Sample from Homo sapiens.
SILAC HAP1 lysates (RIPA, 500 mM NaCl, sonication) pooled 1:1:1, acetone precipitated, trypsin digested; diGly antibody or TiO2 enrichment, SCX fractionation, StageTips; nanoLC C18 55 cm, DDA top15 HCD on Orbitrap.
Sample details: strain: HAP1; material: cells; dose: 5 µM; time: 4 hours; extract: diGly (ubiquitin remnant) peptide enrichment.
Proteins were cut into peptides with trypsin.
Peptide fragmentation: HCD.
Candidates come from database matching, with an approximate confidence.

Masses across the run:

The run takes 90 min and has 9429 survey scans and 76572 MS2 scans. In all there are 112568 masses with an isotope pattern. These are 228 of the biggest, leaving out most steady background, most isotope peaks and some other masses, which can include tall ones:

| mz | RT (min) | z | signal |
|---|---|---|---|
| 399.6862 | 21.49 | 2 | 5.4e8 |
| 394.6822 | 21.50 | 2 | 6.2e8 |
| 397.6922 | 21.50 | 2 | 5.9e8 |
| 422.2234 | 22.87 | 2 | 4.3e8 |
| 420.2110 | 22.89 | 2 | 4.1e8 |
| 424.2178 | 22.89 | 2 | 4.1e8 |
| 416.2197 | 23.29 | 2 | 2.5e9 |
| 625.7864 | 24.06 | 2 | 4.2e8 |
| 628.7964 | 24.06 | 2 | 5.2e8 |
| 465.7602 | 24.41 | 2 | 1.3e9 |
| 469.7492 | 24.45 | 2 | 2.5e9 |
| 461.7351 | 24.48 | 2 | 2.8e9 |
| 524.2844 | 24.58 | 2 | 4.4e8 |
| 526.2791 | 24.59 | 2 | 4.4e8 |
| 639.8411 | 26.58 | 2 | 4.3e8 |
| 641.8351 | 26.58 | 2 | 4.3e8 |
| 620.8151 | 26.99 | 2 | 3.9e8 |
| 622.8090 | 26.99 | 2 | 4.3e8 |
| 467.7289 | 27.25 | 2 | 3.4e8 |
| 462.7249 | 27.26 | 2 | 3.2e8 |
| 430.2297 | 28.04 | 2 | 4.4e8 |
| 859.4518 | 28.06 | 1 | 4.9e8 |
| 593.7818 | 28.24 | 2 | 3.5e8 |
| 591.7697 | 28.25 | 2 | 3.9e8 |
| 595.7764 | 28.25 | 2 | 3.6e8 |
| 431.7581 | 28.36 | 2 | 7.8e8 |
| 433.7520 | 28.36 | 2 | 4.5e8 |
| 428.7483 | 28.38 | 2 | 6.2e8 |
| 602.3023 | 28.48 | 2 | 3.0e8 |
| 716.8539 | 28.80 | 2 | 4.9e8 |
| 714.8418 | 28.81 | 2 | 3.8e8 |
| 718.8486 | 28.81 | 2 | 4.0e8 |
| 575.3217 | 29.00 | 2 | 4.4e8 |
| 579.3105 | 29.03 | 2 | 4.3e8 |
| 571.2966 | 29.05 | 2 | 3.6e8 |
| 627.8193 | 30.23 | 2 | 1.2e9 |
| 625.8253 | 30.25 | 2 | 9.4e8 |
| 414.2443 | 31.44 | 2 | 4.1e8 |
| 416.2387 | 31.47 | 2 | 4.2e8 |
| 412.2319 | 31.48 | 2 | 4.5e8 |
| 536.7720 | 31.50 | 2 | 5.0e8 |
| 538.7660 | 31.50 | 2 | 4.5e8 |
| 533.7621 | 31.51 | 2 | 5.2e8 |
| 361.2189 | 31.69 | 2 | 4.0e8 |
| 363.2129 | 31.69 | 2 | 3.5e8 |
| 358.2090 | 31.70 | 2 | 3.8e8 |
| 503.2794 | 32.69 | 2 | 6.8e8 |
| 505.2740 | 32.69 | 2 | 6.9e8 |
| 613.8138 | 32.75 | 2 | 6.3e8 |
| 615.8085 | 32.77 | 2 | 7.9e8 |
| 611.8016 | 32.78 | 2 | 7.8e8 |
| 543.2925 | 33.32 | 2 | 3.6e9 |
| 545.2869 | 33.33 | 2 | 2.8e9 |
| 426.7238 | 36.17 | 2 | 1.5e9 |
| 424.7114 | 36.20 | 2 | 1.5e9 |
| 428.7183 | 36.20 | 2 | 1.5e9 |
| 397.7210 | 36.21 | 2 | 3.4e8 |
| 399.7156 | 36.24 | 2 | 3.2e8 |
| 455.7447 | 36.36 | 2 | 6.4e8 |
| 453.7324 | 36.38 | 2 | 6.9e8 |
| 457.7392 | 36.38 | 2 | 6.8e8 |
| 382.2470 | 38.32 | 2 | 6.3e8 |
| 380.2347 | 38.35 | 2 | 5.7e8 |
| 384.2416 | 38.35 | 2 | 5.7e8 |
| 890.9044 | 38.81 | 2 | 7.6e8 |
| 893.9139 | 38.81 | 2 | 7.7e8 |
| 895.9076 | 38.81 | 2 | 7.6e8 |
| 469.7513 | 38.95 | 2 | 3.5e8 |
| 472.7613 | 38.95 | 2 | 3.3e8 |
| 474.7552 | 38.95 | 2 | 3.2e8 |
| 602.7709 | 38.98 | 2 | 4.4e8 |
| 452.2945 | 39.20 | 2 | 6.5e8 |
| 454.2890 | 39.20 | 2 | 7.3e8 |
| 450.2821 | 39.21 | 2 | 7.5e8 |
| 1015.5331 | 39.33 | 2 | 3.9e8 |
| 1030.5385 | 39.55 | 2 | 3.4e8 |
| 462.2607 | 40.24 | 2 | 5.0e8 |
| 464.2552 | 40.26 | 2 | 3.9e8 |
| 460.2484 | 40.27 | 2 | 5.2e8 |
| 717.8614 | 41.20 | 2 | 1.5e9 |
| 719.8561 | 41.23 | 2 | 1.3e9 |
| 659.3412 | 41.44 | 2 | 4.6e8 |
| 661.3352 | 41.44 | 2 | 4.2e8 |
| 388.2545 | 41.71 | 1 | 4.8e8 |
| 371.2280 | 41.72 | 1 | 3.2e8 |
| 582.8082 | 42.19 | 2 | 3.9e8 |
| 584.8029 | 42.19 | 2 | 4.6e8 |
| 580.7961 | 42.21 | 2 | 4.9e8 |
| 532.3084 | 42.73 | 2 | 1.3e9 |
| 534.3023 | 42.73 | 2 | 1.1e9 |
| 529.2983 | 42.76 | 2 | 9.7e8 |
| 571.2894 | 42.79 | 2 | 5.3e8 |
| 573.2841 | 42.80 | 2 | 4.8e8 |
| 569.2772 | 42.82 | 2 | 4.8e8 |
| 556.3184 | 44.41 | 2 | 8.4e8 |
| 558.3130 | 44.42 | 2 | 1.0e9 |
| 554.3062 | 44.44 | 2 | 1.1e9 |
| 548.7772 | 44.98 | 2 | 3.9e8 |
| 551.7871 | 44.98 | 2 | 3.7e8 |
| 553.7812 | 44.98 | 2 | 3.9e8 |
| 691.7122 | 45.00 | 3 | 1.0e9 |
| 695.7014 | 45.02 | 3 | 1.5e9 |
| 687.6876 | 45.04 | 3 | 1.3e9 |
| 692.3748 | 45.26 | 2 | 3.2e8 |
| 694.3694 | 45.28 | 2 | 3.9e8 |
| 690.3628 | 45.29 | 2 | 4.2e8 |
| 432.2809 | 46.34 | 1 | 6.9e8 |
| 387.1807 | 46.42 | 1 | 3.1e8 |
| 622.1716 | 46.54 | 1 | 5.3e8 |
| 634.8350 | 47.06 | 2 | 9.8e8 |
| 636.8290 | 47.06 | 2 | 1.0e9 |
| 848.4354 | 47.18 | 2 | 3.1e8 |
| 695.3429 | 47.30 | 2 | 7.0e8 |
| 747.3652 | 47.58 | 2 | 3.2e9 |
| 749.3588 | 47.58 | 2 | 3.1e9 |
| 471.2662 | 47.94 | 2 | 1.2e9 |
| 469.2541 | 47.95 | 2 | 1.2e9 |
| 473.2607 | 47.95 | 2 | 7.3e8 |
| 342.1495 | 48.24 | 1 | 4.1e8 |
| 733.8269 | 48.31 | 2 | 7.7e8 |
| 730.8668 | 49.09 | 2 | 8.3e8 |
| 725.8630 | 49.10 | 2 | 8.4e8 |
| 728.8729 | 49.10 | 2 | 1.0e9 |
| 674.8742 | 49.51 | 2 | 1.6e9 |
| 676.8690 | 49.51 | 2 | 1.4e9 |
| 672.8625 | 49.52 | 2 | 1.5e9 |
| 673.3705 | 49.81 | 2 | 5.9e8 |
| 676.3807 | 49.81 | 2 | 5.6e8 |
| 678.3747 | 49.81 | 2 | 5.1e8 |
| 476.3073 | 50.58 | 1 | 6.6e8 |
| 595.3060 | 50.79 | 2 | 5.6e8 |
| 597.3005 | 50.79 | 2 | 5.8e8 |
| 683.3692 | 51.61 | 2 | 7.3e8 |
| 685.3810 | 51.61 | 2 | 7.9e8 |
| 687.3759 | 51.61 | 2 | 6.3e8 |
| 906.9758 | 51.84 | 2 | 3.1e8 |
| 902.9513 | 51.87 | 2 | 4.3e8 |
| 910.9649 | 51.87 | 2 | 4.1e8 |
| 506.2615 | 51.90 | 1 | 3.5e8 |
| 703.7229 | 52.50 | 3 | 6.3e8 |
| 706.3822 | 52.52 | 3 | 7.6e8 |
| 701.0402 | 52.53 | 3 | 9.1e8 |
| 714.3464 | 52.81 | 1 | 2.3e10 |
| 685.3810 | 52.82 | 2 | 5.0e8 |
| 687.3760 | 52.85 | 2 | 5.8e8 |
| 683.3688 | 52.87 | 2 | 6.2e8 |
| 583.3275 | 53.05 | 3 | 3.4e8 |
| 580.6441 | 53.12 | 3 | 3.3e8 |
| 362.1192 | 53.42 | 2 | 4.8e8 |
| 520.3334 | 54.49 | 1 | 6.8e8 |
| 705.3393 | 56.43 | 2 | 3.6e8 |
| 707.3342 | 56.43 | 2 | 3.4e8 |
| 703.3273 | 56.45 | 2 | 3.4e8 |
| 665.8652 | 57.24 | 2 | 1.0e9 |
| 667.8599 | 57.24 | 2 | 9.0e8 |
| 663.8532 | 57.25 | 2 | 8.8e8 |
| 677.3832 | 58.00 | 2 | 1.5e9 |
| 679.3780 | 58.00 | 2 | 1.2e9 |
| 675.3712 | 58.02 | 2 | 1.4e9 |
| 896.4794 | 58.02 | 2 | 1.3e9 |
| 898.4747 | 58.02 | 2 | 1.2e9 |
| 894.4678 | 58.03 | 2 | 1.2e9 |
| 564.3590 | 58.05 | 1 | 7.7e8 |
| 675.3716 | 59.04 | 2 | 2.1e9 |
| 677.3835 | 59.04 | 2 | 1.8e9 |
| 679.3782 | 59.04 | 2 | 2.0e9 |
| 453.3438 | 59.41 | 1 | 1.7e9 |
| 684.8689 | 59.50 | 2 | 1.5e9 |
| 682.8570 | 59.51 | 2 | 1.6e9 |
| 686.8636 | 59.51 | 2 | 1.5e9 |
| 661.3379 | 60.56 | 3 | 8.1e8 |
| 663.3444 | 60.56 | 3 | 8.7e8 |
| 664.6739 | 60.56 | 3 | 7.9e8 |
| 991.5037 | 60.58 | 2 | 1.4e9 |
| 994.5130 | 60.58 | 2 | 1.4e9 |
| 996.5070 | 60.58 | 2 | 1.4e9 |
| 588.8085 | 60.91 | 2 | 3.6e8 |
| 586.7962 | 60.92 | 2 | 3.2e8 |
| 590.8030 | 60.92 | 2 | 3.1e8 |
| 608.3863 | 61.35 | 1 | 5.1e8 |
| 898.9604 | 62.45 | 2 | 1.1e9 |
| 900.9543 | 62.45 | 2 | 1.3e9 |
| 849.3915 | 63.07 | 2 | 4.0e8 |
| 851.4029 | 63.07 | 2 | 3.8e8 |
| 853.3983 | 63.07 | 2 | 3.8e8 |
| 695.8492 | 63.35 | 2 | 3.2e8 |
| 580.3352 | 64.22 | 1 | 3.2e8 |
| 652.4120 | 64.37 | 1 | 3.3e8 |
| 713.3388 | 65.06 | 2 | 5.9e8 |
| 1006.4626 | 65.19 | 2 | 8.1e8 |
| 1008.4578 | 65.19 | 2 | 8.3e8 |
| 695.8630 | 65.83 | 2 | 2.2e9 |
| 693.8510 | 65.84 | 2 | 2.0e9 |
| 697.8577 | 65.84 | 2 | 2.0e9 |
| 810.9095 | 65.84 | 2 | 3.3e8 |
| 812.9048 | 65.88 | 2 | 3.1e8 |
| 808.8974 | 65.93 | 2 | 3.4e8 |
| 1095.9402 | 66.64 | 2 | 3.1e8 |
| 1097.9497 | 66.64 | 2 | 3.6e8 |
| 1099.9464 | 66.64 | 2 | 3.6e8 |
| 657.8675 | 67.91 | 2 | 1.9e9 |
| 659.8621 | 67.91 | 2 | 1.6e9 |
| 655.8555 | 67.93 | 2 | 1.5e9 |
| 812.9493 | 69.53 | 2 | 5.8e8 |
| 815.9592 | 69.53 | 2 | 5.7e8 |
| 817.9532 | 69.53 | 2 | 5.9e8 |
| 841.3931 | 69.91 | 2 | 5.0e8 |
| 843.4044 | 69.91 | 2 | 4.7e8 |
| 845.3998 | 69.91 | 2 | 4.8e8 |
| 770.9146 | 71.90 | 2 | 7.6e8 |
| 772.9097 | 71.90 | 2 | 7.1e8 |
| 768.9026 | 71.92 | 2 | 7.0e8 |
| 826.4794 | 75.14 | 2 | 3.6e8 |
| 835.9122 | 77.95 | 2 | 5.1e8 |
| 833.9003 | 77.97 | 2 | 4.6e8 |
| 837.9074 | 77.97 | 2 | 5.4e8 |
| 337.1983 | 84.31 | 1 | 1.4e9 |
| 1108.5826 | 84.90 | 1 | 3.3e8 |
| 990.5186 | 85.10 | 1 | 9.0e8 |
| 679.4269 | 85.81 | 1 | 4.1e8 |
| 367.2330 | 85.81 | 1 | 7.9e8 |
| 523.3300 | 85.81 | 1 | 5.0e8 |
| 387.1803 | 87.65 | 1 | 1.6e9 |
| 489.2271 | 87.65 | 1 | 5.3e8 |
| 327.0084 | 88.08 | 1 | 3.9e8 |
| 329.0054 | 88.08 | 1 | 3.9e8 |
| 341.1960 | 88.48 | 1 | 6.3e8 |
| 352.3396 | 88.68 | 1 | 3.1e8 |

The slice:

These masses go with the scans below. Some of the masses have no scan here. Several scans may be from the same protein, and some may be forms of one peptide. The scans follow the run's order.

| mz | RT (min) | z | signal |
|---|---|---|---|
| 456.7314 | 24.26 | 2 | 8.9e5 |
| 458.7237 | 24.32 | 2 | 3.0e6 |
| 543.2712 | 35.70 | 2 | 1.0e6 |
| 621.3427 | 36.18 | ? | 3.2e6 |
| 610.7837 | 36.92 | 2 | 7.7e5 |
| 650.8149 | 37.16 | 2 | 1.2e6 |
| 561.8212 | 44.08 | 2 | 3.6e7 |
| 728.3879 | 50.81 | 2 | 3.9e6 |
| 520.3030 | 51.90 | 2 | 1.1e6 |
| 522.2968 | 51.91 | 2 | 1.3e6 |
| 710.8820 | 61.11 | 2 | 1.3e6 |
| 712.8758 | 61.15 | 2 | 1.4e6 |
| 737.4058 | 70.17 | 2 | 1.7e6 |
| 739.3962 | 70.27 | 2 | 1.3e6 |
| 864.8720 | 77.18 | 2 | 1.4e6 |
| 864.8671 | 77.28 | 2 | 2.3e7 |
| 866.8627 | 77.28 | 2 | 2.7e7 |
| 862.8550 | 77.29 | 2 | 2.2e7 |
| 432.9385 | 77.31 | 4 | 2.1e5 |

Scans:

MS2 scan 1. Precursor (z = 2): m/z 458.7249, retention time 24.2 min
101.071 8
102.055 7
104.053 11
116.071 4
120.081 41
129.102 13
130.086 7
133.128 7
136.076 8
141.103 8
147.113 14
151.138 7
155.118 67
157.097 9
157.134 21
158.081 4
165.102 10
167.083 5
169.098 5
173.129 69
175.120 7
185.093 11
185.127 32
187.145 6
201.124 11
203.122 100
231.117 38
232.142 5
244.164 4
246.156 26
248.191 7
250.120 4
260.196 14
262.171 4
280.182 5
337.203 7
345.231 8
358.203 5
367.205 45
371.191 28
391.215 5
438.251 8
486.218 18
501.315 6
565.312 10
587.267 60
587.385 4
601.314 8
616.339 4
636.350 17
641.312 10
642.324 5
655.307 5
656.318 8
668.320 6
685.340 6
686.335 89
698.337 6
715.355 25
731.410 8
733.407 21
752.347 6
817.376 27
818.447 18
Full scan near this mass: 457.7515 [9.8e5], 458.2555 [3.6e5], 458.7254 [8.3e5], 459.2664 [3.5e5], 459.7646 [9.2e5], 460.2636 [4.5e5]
Interpreted peaks: y1+ 185.127, y3+ 371.191, y4+ 486.218, y5+ 587.267, y6+ 686.335, y7+ 817.376, b2+ 231.117, y6-H2O+ 668.320, a2+ 203.122, immonium M 104.053
Proposed peptide: VMVTDADR[Label:13C(6)15N(4)]
Confidence in the match: secure

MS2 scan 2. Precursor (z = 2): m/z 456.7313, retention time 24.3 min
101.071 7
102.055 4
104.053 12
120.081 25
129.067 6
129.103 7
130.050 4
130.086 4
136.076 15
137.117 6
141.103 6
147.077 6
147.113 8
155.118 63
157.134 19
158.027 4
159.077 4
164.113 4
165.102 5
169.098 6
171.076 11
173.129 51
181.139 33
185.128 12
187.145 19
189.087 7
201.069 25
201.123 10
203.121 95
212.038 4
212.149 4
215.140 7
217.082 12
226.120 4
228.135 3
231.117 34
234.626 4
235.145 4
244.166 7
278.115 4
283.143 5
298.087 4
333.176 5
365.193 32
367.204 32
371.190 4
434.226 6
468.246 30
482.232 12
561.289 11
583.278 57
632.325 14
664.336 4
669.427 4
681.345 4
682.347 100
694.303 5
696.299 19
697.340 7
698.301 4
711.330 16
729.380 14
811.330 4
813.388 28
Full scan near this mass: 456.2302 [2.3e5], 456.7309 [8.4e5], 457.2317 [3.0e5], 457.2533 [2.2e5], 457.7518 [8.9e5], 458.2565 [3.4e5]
Against scan 1, the neutral mass is about 3.99 Da lighter. The peaks in common include scan 1's b2+. Moved by the same mass: scan 1's y1+ to 181.139, y3+ to 367.204, y4+ to 482.232, y5+ to 583.278, y6+ to 682.347.
Interpreted peaks: y1+ 181.139, y3+ 367.204, y4+ 482.232, y5+ 583.278, y6+ 682.347, y7+ 813.388, b2+ 231.117, y1-NH3+ 164.113, y6-H2O+ 664.336, a2+ 203.121, int. VT-CO 173.129, int. TD-CO 189.087, int. VT 201.123, int. TD 217.082, immonium M 104.053
Proposed peptide: VMVTDADR[Label:13C(6)]
Confidence in the match: secure

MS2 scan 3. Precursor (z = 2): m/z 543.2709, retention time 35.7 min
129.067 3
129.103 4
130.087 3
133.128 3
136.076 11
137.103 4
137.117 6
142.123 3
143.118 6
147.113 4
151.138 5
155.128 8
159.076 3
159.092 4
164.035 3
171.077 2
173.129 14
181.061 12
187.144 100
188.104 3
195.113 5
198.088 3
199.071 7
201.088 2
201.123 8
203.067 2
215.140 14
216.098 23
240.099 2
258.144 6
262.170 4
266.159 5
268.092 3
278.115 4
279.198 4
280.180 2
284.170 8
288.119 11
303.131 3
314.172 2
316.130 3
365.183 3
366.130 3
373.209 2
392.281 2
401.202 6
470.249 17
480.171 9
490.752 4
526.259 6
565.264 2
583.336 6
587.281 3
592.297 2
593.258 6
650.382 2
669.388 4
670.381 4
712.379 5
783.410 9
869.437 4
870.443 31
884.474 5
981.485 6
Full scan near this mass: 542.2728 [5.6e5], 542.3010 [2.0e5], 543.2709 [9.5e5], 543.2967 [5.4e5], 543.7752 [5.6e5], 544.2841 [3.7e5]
Interpreted peaks: y1+ 155.128, y2+ 284.170, y3+ 470.249, y4+ 583.336, y5+ 712.379, y6+ 783.410, y7+ 870.443, b2+ 216.098, b3+ 303.131, y1-H2O+ 137.117, y2-H2O+ 266.159, y8-NH3+ 981.485, y8-H2O++ 490.752, b2-H2O+ 198.088, b2-NH3+ 199.071, a2+ 188.104, int. SAE 288.119, int. AEI 314.172, int. SAEI 401.202, immonium W 159.092
Proposed peptide: SQSAEIWEK[Label:13C(6)15N(2)]
Confidence in the match: secure

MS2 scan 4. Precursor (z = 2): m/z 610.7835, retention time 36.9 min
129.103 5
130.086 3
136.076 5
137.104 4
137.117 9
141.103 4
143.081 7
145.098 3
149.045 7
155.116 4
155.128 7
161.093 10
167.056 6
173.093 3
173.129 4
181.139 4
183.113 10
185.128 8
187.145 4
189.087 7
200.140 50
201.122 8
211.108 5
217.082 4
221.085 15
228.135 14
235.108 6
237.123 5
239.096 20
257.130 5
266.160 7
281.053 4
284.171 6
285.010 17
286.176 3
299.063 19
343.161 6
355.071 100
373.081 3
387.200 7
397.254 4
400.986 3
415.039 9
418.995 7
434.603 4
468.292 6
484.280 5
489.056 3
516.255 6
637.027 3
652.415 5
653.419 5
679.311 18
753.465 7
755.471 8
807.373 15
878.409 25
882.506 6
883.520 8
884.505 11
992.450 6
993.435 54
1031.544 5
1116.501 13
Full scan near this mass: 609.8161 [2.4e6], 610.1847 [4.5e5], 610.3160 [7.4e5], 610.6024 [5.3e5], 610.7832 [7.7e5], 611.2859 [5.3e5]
Interpreted peaks: y1+ 185.128, y3+ 387.200, y4+ 516.255, y5+ 679.311, y6+ 807.373, y7+ 878.409, y8+ 993.435, b2+ 228.135, b3+ 343.161, b2-NH3+ 211.108, a2+ 200.140, immonium Y 136.076
Proposed peptide: NLDAQYEMAR[Label:13C(6)15N(4)]
Confidence in the match: secure

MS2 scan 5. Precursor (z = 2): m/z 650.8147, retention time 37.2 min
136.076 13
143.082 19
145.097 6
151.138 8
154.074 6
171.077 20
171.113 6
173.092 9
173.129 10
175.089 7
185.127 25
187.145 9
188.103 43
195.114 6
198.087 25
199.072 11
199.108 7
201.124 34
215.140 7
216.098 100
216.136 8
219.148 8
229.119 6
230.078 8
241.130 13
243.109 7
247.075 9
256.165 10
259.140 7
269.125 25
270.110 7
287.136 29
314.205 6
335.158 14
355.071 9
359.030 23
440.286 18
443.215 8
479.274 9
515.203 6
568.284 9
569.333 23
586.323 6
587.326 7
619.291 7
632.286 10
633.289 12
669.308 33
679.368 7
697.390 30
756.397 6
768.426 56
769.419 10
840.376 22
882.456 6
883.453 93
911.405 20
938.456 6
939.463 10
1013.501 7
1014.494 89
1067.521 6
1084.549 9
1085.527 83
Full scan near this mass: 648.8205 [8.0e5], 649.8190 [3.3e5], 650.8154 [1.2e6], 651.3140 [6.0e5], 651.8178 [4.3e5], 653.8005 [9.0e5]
Interpreted peaks: y1+ 185.127, y2+ 256.165, y4+ 440.286, y5+ 569.333, y6+ 697.390, y7+ 768.426, y8+ 883.453, y9+ 1014.494, y10+ 1085.527, b2+ 216.098, b3+ 287.136, y10-H2O+ 1067.521, b2-H2O+ 198.087, b2-NH3+ 199.072, b3-H2O+ 269.125, b3-NH3+ 270.110, a2+ 188.103, a3+ 259.140, int. TA-CO 145.097, int. TA 173.092, int. MD 247.075
Proposed peptide: NTAMDAQEALAR[Label:13C(6)15N(4)]
Confidence in the match: secure

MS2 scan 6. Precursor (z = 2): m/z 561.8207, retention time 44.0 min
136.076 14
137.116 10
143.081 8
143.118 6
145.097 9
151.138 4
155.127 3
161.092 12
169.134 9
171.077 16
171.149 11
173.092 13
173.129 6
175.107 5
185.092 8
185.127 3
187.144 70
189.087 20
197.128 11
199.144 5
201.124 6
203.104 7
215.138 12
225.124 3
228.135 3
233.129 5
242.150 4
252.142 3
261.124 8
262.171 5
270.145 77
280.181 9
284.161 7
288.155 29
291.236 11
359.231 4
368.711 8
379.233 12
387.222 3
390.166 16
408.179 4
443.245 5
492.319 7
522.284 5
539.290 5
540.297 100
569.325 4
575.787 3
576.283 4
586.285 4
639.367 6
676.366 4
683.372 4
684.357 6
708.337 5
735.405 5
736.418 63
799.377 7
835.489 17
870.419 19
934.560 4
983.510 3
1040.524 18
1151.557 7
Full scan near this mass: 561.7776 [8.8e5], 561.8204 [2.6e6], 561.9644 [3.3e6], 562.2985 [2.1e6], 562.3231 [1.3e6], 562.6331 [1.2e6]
Interpreted peaks: y1+ 151.138, y2+ 280.181, y3+ 443.245, y4+ 540.297, y5+ 639.367, y6+ 736.418, y6++ 368.711, y7+ 835.489, y8+ 934.560, b2+ 189.087, b3+ 288.155, b4+ 387.222, y2-H2O+ 262.171, y4-H2O+ 522.284, b2-H2O+ 171.077, b3-H2O+ 270.145, a2+ 161.092, a4+ 359.231, int. VP-CO 169.134, int. VV-CO 171.149, int. TV-CO 173.129, int. VP 197.128, int. VV 199.144, int. TV 201.124, int. PY-CO 233.129, int. PY 261.124, int. PYE 390.166, int. PVPYE 586.285, immonium Y 136.076
Proposed peptide: STVVPVPYEK[Label:2H(4)]
Confidence in the match: secure

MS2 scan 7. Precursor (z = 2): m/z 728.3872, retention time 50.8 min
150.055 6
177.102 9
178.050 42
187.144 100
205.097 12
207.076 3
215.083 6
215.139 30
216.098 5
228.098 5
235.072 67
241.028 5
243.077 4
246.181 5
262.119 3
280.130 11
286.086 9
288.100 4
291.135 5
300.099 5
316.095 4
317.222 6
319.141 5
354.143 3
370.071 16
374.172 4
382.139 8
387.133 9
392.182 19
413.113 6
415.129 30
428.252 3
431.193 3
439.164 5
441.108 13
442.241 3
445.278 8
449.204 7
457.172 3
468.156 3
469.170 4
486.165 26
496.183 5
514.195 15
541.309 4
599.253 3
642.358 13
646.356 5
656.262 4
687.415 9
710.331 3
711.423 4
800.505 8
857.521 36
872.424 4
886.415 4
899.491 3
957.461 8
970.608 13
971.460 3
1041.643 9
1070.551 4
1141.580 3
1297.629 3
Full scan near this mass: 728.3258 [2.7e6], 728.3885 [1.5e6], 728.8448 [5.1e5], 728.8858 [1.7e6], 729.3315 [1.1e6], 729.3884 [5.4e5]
Interpreted peaks: y2+ 246.181, y3+ 317.222, y4+ 445.278, y5+ 687.415, y6+ 800.505, y7+ 857.521, y8+ 970.608, y9+ 1041.643, b2+ 286.086, b3+ 415.129, b4+ 486.165, b5+ 599.253, y4-NH3+ 428.252, b4-H2O+ 468.156, a3+ 387.133, int. K[+114.0429]QA 442.241, int. GLK[+114.0429]Q 541.309
Proposed peptide: C[+125.0477]GEALGLK[+114.0429]QAVK
Confidence in the match: probable

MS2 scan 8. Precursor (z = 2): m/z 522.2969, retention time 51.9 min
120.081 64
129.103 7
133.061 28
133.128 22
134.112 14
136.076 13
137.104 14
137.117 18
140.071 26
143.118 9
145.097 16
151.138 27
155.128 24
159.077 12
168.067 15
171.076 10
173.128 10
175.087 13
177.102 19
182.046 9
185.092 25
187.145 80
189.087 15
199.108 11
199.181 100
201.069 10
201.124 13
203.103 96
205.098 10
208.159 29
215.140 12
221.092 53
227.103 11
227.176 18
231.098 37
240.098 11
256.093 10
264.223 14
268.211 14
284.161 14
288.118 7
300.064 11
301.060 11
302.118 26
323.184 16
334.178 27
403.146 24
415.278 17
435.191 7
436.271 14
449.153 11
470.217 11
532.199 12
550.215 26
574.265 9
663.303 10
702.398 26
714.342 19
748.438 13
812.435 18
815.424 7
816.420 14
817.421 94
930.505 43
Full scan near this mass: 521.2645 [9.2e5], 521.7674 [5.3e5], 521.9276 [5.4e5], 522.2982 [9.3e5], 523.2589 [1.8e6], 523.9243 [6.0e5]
Interpreted peaks: y1+ 155.128, y2+ 268.211, y3+ 415.278, y6+ 702.398, y7+ 817.421, y8+ 930.505, b2+ 227.176, y1-H2O+ 137.117, a2+ 199.181, int. SAE 288.118, int. DSAE 403.146, int. SAEF 435.191, immonium F 120.081
Proposed peptide: ILDSAEFIK[Label:13C(6)15N(2)]
Confidence in the match: secure

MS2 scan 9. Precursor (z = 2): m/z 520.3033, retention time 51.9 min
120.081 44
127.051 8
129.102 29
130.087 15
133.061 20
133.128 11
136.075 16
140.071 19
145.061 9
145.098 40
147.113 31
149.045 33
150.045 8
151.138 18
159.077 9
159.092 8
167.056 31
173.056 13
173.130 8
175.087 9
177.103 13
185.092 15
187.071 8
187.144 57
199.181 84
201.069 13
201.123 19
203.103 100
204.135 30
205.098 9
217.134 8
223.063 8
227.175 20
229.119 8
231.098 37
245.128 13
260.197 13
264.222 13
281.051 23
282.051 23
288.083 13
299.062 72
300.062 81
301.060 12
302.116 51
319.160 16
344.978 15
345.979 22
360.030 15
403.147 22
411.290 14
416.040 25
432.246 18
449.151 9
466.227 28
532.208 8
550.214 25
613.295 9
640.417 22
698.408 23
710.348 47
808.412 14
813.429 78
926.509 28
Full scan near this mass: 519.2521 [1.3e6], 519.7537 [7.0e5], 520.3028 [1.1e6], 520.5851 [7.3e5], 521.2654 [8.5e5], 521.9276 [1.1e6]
Relative to scan 8, the neutral mass is about 3.99 Da lighter. Recurring here: scan 8's b2+. Shifted by that mass: scan 8's y1+ to 151.138, y2+ to 264.222, y3+ to 411.290, y6+ to 698.408, y7+ to 813.429.
Interpreted peaks: y1+ 151.138, y2+ 264.222, y3+ 411.290, y6+ 698.408, y7+ 813.429, y8+ 926.509, b2+ 227.175, y1-H2O+ 133.128, a2+ 199.181, int. DSAE 403.147, immonium F 120.081
Proposed peptide: ILDSAEFIK[Label:2H(4)]
Confidence in the match: secure

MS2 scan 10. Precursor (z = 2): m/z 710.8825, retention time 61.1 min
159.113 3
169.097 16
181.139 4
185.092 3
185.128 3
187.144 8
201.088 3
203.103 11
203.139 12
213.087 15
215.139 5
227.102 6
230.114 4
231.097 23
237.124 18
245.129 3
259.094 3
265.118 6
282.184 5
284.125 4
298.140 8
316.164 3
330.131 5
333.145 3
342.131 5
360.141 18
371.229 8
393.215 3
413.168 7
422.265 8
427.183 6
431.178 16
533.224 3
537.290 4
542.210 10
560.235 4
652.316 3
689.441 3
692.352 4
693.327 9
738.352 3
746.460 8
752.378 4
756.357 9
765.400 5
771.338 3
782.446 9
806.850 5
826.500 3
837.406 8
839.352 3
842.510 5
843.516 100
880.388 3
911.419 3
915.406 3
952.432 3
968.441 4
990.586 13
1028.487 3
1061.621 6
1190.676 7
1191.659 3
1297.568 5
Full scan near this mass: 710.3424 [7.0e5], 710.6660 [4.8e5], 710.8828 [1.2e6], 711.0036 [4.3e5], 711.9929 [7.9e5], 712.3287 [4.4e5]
Interpreted peaks: y1+ 181.139, y7+ 689.441, y8+ 746.460, y9+ 843.516, y9++ 422.265, y10+ 990.586, y11+ 1061.621, b2+ 231.097, b3+ 360.141, b4+ 431.178, b2-H2O+ 213.087, b3-H2O+ 342.131, b4-H2O+ 413.168, b5-H2O+ 560.235, b8-H2O+ 771.338, a2+ 203.103, int. AL 185.128, int. EA 201.088, int. FP 245.129, int. EE 259.094, int. AFP 316.164, int. EEA 330.131
Proposed peptide: TEEAFPGGPLGALR[Label:13C(6)]
Confidence in the match: secure

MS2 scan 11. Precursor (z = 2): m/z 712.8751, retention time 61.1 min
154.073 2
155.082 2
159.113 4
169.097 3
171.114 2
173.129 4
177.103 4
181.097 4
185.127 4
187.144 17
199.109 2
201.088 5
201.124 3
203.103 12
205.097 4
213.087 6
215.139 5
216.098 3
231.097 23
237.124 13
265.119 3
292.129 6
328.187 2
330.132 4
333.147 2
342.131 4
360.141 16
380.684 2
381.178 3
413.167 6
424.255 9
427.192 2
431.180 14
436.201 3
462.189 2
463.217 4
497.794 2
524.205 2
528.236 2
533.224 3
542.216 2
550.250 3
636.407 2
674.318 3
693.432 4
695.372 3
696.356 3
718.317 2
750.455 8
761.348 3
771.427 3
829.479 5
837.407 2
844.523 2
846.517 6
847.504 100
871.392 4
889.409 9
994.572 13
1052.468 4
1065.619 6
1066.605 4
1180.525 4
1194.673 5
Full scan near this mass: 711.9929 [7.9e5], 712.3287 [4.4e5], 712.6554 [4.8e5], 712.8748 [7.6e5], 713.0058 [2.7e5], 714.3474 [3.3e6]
Compared with scan 10, this peptide measures about 3.99 Da heavier. Recurring here: that scan's b2+, b3+ and b4+. Moved by the same mass, divided by the ion's charge: that scan's y1+ to 185.127, y7+ to 693.432, y8+ to 750.455, y9+ to 847.504, y9++ to 424.255.
Interpreted peaks: y1+ 185.127, y6+ 636.407, y7+ 693.432, y8+ 750.455, y9+ 847.504, y9++ 424.255, y10+ 994.572, y10++ 497.794, y11+ 1065.619, y12+ 1194.673, b2+ 231.097, b3+ 360.141, b4+ 431.180, b2-H2O+ 213.087, b3-H2O+ 342.131, b4-H2O+ 413.167, a2+ 203.103, int. PG 155.082, int. LG 171.114, int. EA 201.088, int. EEA 330.132
Proposed peptide: TEEAFPGGPLGALR[Label:13C(6)15N(4)]
Confidence in the match: secure

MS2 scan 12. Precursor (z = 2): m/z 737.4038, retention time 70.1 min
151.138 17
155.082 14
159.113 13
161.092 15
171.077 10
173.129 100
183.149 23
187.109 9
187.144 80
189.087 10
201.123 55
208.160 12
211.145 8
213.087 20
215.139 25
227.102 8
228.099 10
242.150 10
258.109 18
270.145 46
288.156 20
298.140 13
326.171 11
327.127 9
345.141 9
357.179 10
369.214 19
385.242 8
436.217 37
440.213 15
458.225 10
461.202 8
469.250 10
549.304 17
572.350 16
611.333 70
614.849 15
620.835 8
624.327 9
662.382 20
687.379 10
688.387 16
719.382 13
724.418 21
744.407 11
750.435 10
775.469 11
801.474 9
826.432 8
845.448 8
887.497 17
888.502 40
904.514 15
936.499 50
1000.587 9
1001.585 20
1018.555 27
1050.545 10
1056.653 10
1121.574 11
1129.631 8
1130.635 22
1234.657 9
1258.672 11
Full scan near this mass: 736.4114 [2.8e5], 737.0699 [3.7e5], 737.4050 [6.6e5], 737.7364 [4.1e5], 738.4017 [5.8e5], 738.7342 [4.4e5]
Interpreted peaks: y1+ 151.138, y2+ 208.160, y3+ 436.217, y4+ 549.304, y5+ 662.382, y6+ 775.469, y7+ 904.514, y8+ 1018.555, y10++ 614.849, b2+ 189.087, b2-H2O+ 171.077, b3-H2O+ 228.099, a2+ 161.092
Proposed peptide: TSGPLNEILIC[+125.0477]GK[+4.0251]
Confidence in the match: probable

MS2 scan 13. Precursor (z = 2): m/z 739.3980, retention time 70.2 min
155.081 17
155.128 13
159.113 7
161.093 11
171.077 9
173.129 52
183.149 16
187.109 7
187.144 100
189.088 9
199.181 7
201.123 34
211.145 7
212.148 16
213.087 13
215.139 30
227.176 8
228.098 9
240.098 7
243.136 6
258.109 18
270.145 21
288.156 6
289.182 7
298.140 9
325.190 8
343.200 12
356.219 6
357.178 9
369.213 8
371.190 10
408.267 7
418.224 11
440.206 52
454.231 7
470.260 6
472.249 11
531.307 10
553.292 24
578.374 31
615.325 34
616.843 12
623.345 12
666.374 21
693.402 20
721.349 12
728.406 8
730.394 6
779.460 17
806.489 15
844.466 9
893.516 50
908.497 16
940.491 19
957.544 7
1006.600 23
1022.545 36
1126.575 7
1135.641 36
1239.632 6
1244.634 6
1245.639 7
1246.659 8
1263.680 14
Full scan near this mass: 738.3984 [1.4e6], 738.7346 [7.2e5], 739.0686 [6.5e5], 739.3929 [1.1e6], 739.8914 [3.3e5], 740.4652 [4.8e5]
Against scan 12, the neutral mass is about 3.99 Da heavier. Shared peaks include that scan's b2+. Moved by the same mass: scan 12's y1+ to 155.128, y2+ to 212.148, y3+ to 440.206, y4+ to 553.292, y5+ to 666.374.
Interpreted peaks: y1+ 155.128, y2+ 212.148, y3+ 440.206, y4+ 553.292, y5+ 666.374, y6+ 779.460, y7+ 908.497, y8+ 1022.545, y9+ 1135.641, y10++ 616.843, b2+ 189.088, b2-H2O+ 171.077, b3-H2O+ 228.098, a2+ 161.093, prec-H2O++ 730.394, int. PLN 325.190, int. EIL 356.219, int. LNE 357.178, int. PLNE 454.231, int. LNEI 470.260
Proposed peptide: TSGPLNEILIC[+125.0477]GK[+8.0142]
Confidence in the match: probable

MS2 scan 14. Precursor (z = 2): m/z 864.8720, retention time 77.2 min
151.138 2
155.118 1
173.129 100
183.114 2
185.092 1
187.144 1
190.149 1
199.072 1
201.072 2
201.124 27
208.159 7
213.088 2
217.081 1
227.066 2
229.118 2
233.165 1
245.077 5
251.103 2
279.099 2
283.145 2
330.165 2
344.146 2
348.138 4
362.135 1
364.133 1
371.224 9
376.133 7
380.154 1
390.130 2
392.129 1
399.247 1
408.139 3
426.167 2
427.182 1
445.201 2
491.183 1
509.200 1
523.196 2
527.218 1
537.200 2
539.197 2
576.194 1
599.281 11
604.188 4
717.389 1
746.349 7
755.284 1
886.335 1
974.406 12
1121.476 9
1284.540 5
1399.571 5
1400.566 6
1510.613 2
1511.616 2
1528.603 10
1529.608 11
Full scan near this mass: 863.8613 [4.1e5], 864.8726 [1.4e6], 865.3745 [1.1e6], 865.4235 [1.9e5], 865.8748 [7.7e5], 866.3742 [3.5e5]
Interpreted peaks: y1+ 151.138, y2+ 208.159, y3+ 371.224, y4+ 599.281, y5+ 746.349, y6+ 974.406, y7+ 1121.476, y8+ 1284.540, y9+ 1399.571, y10+ 1528.603, b2+ 201.124, b3+ 330.165, y2-H2O+ 190.149, b2-H2O+ 183.114, b4-H2O+ 427.182, a2+ 173.129, int. ED-CO 217.081, int. ED-H2O 227.066, int. VE 229.118, int. ED 245.077, int. DY-CO 251.103, int. DY 279.099, int. VED 344.146, int. FC[+125.0477]-CO 348.138, int. C[+125.0477]Y-CO 364.133, int. FC[+125.0477] 376.133, int. EDY-H2O 390.130, int. C[+125.0477]Y 392.129, int. EDY 408.139, int. DYF 426.167, int. YFC[+125.0477] 539.197, int. C[+125.0477]FC[+125.0477] 604.188, y9+ isotope 1400.566, y10+ isotope 1529.608
Proposed peptide: TVEDYFC[+125.0477]FC[+125.0477]YGK[+4.0251]
Confidence in the match: probable

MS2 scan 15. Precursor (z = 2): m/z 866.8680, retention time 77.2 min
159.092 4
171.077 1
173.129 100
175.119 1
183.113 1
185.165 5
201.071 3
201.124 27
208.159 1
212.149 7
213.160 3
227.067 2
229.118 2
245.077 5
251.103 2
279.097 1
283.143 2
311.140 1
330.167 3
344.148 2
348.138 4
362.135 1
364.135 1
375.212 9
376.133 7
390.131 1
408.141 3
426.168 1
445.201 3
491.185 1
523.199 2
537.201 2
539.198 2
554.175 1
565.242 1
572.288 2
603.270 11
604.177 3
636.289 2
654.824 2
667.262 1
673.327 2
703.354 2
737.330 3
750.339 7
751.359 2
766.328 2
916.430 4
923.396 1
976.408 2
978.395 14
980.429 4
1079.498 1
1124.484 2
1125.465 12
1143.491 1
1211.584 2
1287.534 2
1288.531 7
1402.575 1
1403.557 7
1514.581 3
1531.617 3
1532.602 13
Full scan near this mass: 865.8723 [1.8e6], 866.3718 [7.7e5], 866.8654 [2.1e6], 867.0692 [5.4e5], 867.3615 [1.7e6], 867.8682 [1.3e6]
Against scan 14, the neutral mass is about 3.99 Da heavier. Shared peaks include scan 14's b2+ and b3+. Shifted by that mass: that scan's y2+ to 212.149, y3+ to 375.212, y4+ to 603.270, y5+ to 750.339, y6+ to 978.395.
Interpreted peaks: y2+ 212.149, y3+ 375.212, y4+ 603.270, y5+ 750.339, y6+ 978.395, y7+ 1125.465, y8+ 1288.531, y9+ 1403.557, y10+ 1532.602, b2+ 201.124, b3+ 330.167, y10-H2O+ 1514.581, b2-H2O+ 183.113, a2+ 173.129, int. ED-H2O 227.067, int. VE 229.118, int. ED 245.077, int. DY-CO 251.103, int. DY 279.097, int. YF-CO 283.143, int. YF 311.140, int. VED 344.148, int. FC[+125.0477]-CO 348.138, int. FC[+125.0477] 376.133, int. EDY-H2O 390.131, int. EDY 408.141, int. DYF 426.168, int. FC[+125.0477]F 523.199, int. YFC[+125.0477] 539.198
Proposed peptide: TVEDYFC[+125.0477]FC[+125.0477]YGK[+8.0142]
Confidence in the match: probable

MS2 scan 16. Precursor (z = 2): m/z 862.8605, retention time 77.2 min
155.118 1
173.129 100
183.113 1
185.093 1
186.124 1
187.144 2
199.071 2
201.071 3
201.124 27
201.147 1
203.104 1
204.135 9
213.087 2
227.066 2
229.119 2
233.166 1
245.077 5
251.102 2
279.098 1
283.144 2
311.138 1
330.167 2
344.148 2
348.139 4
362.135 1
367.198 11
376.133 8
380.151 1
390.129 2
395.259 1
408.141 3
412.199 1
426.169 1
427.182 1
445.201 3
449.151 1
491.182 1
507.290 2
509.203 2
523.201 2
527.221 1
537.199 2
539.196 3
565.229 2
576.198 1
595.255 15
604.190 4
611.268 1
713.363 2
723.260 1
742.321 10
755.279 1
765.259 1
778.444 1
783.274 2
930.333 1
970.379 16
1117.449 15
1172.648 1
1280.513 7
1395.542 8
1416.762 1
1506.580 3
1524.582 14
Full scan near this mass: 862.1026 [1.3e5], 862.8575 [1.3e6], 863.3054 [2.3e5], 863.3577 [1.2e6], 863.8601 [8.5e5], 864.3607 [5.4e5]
Compared with scan 14, this peptide measures about 4.02 Da lighter. Shared peaks include scan 14's b2+ and b3+. Moved by the same mass: scan 14's y2+ to 204.135, y3+ to 367.198, y4+ to 595.255, y5+ to 742.321, y6+ to 970.379.
Interpreted peaks: y2+ 204.135, y3+ 367.198, y4+ 595.255, y5+ 742.321, y6+ 970.379, y7+ 1117.449, y8+ 1280.513, y9+ 1395.542, y10+ 1524.582, b2+ 201.124, b3+ 330.167, y2-H2O+ 186.124, y10-H2O+ 1506.580, b2-H2O+ 183.113, b4-H2O+ 427.182, a2+ 173.129, int. ED-H2O 227.066, int. VE 229.119, int. ED 245.077, int. DY-CO 251.102, int. DY 279.098, int. YF-CO 283.144, int. YF 311.138, int. VED 344.148, int. FC[+125.0477]-CO 348.139, int. FC[+125.0477] 376.133, int. EDY-H2O 390.129, int. EDY 408.141, int. DYF 426.169, int. C[+125.0477]YG 449.151, int. FC[+125.0477]F 523.201, int. YFC[+125.0477] 539.196, int. C[+125.0477]FC[+125.0477] 604.190
Proposed peptide: TVEDYFC[+125.0477]FC[+125.0477]YGK
Confidence in the match: probable

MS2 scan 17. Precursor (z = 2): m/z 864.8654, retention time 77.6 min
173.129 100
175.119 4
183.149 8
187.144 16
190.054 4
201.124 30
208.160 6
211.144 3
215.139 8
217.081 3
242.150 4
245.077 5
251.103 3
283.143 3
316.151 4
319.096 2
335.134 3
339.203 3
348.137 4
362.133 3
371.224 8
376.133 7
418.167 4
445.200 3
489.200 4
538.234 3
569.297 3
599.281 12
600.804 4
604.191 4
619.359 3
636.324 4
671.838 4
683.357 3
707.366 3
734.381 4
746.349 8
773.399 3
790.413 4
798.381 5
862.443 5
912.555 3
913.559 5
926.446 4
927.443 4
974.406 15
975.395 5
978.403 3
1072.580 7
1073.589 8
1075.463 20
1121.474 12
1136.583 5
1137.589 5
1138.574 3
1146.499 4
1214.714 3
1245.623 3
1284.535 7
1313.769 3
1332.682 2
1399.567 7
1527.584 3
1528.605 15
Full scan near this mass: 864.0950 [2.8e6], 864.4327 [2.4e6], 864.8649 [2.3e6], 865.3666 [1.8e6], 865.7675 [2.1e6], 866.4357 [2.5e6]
Same precursor as scan 14 and at about the same time. Shared peaks include that scan's y3+, y4+, y5+, y6+, y7+, y8+, y9+ and y10+.
Interpreted peaks: y2+ 208.160, y3+ 371.224, y4+ 599.281, y5+ 746.349, y6+ 974.406, y7+ 1121.474, y8+ 1284.535, y9+ 1399.567, y10+ 1528.605, b2+ 201.124, a2+ 173.129, int. ED-CO 217.081, int. ED 245.077, int. FC[+125.0477]-CO 348.137, int. FC[+125.0477] 376.133, int. C[+125.0477]FC[+125.0477] 604.191
Proposed peptide: TVEDYFC[+125.0477]FC[+125.0477]YGK[+4.0251]
Confidence in the match: probable

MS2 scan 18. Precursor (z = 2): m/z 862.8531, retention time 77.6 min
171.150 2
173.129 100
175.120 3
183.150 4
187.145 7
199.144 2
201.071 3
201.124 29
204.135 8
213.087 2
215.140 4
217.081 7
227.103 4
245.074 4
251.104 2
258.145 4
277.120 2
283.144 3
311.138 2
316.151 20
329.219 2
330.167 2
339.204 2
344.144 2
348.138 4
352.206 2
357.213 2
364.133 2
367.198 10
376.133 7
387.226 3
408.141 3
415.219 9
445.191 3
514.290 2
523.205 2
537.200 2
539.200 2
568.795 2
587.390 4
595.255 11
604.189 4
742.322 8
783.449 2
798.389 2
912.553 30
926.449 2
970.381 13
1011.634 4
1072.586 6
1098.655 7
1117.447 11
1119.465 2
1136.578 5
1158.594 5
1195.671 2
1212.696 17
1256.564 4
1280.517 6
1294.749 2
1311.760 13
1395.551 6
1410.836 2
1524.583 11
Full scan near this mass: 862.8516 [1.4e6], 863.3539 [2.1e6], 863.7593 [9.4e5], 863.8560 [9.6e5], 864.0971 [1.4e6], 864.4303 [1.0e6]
Same precursor as scan 16 and at about the same time. The peaks in common include that scan's y3+, y4+, y5+, y6+, y7+, y8+, y9+ and y10+.
Interpreted peaks: y2+ 204.135, y3+ 367.198, y4+ 595.255, y5+ 742.322, y6+ 970.381, y7+ 1117.447, y8+ 1280.517, y9+ 1395.551, y10+ 1524.583, b2+ 201.124, b3+ 330.167, b4+ 445.191, a2+ 173.129, int. YF-CO 283.144, int. YF 311.138, int. VED 344.144, int. FC[+125.0477]-CO 348.138, int. FC[+125.0477] 376.133, int. EDY 408.141, int. FC[+125.0477]F 523.205, int. YFC[+125.0477] 539.200, int. C[+125.0477]FC[+125.0477] 604.189
Proposed peptide: TVEDYFC[+125.0477]FC[+125.0477]YGK
Confidence in the match: probable

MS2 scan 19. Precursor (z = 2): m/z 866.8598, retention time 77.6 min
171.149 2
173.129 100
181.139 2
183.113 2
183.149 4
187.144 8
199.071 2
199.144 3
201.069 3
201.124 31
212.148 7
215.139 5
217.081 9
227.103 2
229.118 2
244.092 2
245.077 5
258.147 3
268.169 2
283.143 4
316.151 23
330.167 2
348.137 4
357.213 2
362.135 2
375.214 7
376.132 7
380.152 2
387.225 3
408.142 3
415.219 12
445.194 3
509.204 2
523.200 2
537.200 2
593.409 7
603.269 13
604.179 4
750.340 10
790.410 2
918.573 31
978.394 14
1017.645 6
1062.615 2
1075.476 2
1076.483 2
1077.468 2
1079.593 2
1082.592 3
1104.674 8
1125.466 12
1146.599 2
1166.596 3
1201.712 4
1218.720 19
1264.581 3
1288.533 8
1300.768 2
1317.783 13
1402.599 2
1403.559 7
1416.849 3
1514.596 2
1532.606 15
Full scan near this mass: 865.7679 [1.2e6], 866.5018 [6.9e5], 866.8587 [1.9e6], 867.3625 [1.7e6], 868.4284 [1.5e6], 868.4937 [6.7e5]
The same precursor as scan 15 and at about the same time. Recurring here: that scan's y3+, y4+, y5+, y6+, y7+, y8+, y9+ and y10+.
Interpreted peaks: y2+ 212.148, y3+ 375.214, y4+ 603.269, y5+ 750.340, y6+ 978.394, y7+ 1125.466, y8+ 1288.533, y9+ 1403.559, y10+ 1532.606, b2+ 201.124, b3+ 330.167, b4+ 445.194, y10-H2O+ 1514.596, b2-H2O+ 183.113, a2+ 173.129, int. ED-CO 217.081, int. VE 229.118, int. ED 245.077, int. FC[+125.0477]-CO 348.137, int. FC[+125.0477] 376.132, int. EDY 408.142, int. FC[+125.0477]F 523.200
Proposed peptide: TVEDYFC[+125.0477]FC[+125.0477]YGK[+8.0142]
Confidence in the match: probable

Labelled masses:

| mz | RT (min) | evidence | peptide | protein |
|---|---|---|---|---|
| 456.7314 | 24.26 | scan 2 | VMVTDADR[Label:13C(6)] | GTF2I |
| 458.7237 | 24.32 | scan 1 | VMVTDADR[Label:13C(6)15N(4)] | GTF2I |
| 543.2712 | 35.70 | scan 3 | SQSAEIWEK[Label:13C(6)15N(2)] | RSRC2 |
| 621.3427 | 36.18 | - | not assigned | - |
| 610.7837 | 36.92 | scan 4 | NLDAQYEMAR[Label:13C(6)15N(4)] | RSRC2 |
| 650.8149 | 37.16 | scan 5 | NTAMDAQEALAR[Label:13C(6)15N(4)] | RSRC2 |
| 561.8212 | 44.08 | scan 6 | STVVPVPYEK[Label:2H(4)] | GTF2I |
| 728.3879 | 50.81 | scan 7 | C[+125.0477]GEALGLK[+114.0429]QAVK | GTF2I |
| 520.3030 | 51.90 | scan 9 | ILDSAEFIK[Label:2H(4)] | GTF2I |
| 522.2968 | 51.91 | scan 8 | ILDSAEFIK[Label:13C(6)15N(2)] | GTF2I |
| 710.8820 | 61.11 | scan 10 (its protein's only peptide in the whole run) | TEEAFPGGPLGALR[Label:13C(6)] | ELP5 (rests on one peptide) |
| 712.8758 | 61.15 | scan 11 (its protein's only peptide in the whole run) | TEEAFPGGPLGALR[Label:13C(6)15N(4)] | ELP5 (rests on one peptide) |
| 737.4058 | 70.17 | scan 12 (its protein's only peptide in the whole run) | TSGPLNEILIC[+125.0477]GK[+4.0251] | PHF19 (rests on one peptide) |
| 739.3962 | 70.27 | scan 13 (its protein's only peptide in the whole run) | TSGPLNEILIC[+125.0477]GK[+8.0142] | PHF19 (rests on one peptide) |
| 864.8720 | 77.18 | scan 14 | TVEDYFC[+125.0477]FC[+125.0477]YGK[+4.0251] | GTF2I |
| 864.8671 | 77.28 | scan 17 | TVEDYFC[+125.0477]FC[+125.0477]YGK[+4.0251] | GTF2I |
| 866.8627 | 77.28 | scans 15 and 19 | TVEDYFC[+125.0477]FC[+125.0477]YGK[+8.0142] | GTF2I |
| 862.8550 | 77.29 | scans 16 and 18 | TVEDYFC[+125.0477]FC[+125.0477]YGK | GTF2I |
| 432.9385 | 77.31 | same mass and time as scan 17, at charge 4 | TVEDYFC[+125.0477]FC[+125.0477]YGK[+4.0251] | GTF2I |

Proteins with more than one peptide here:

- Scans 1, 2, 6, 7, 8, 9, 14, 15, 16, 17, 18 and 19: 5 peptides of General transcription factor II-I (GTF2I, P78347). These scans cover residues 115-126, 131-140, 199-206, 745-756 and 929-937 of its 998 residues.
- Scans 3, 4 and 5: 3 peptides of Arginine/serine-rich coiled-coil protein 2 (RSRC2, Q7L4I2). These scans cover residues 230-241, 348-356 and 402-411 of its 434 residues.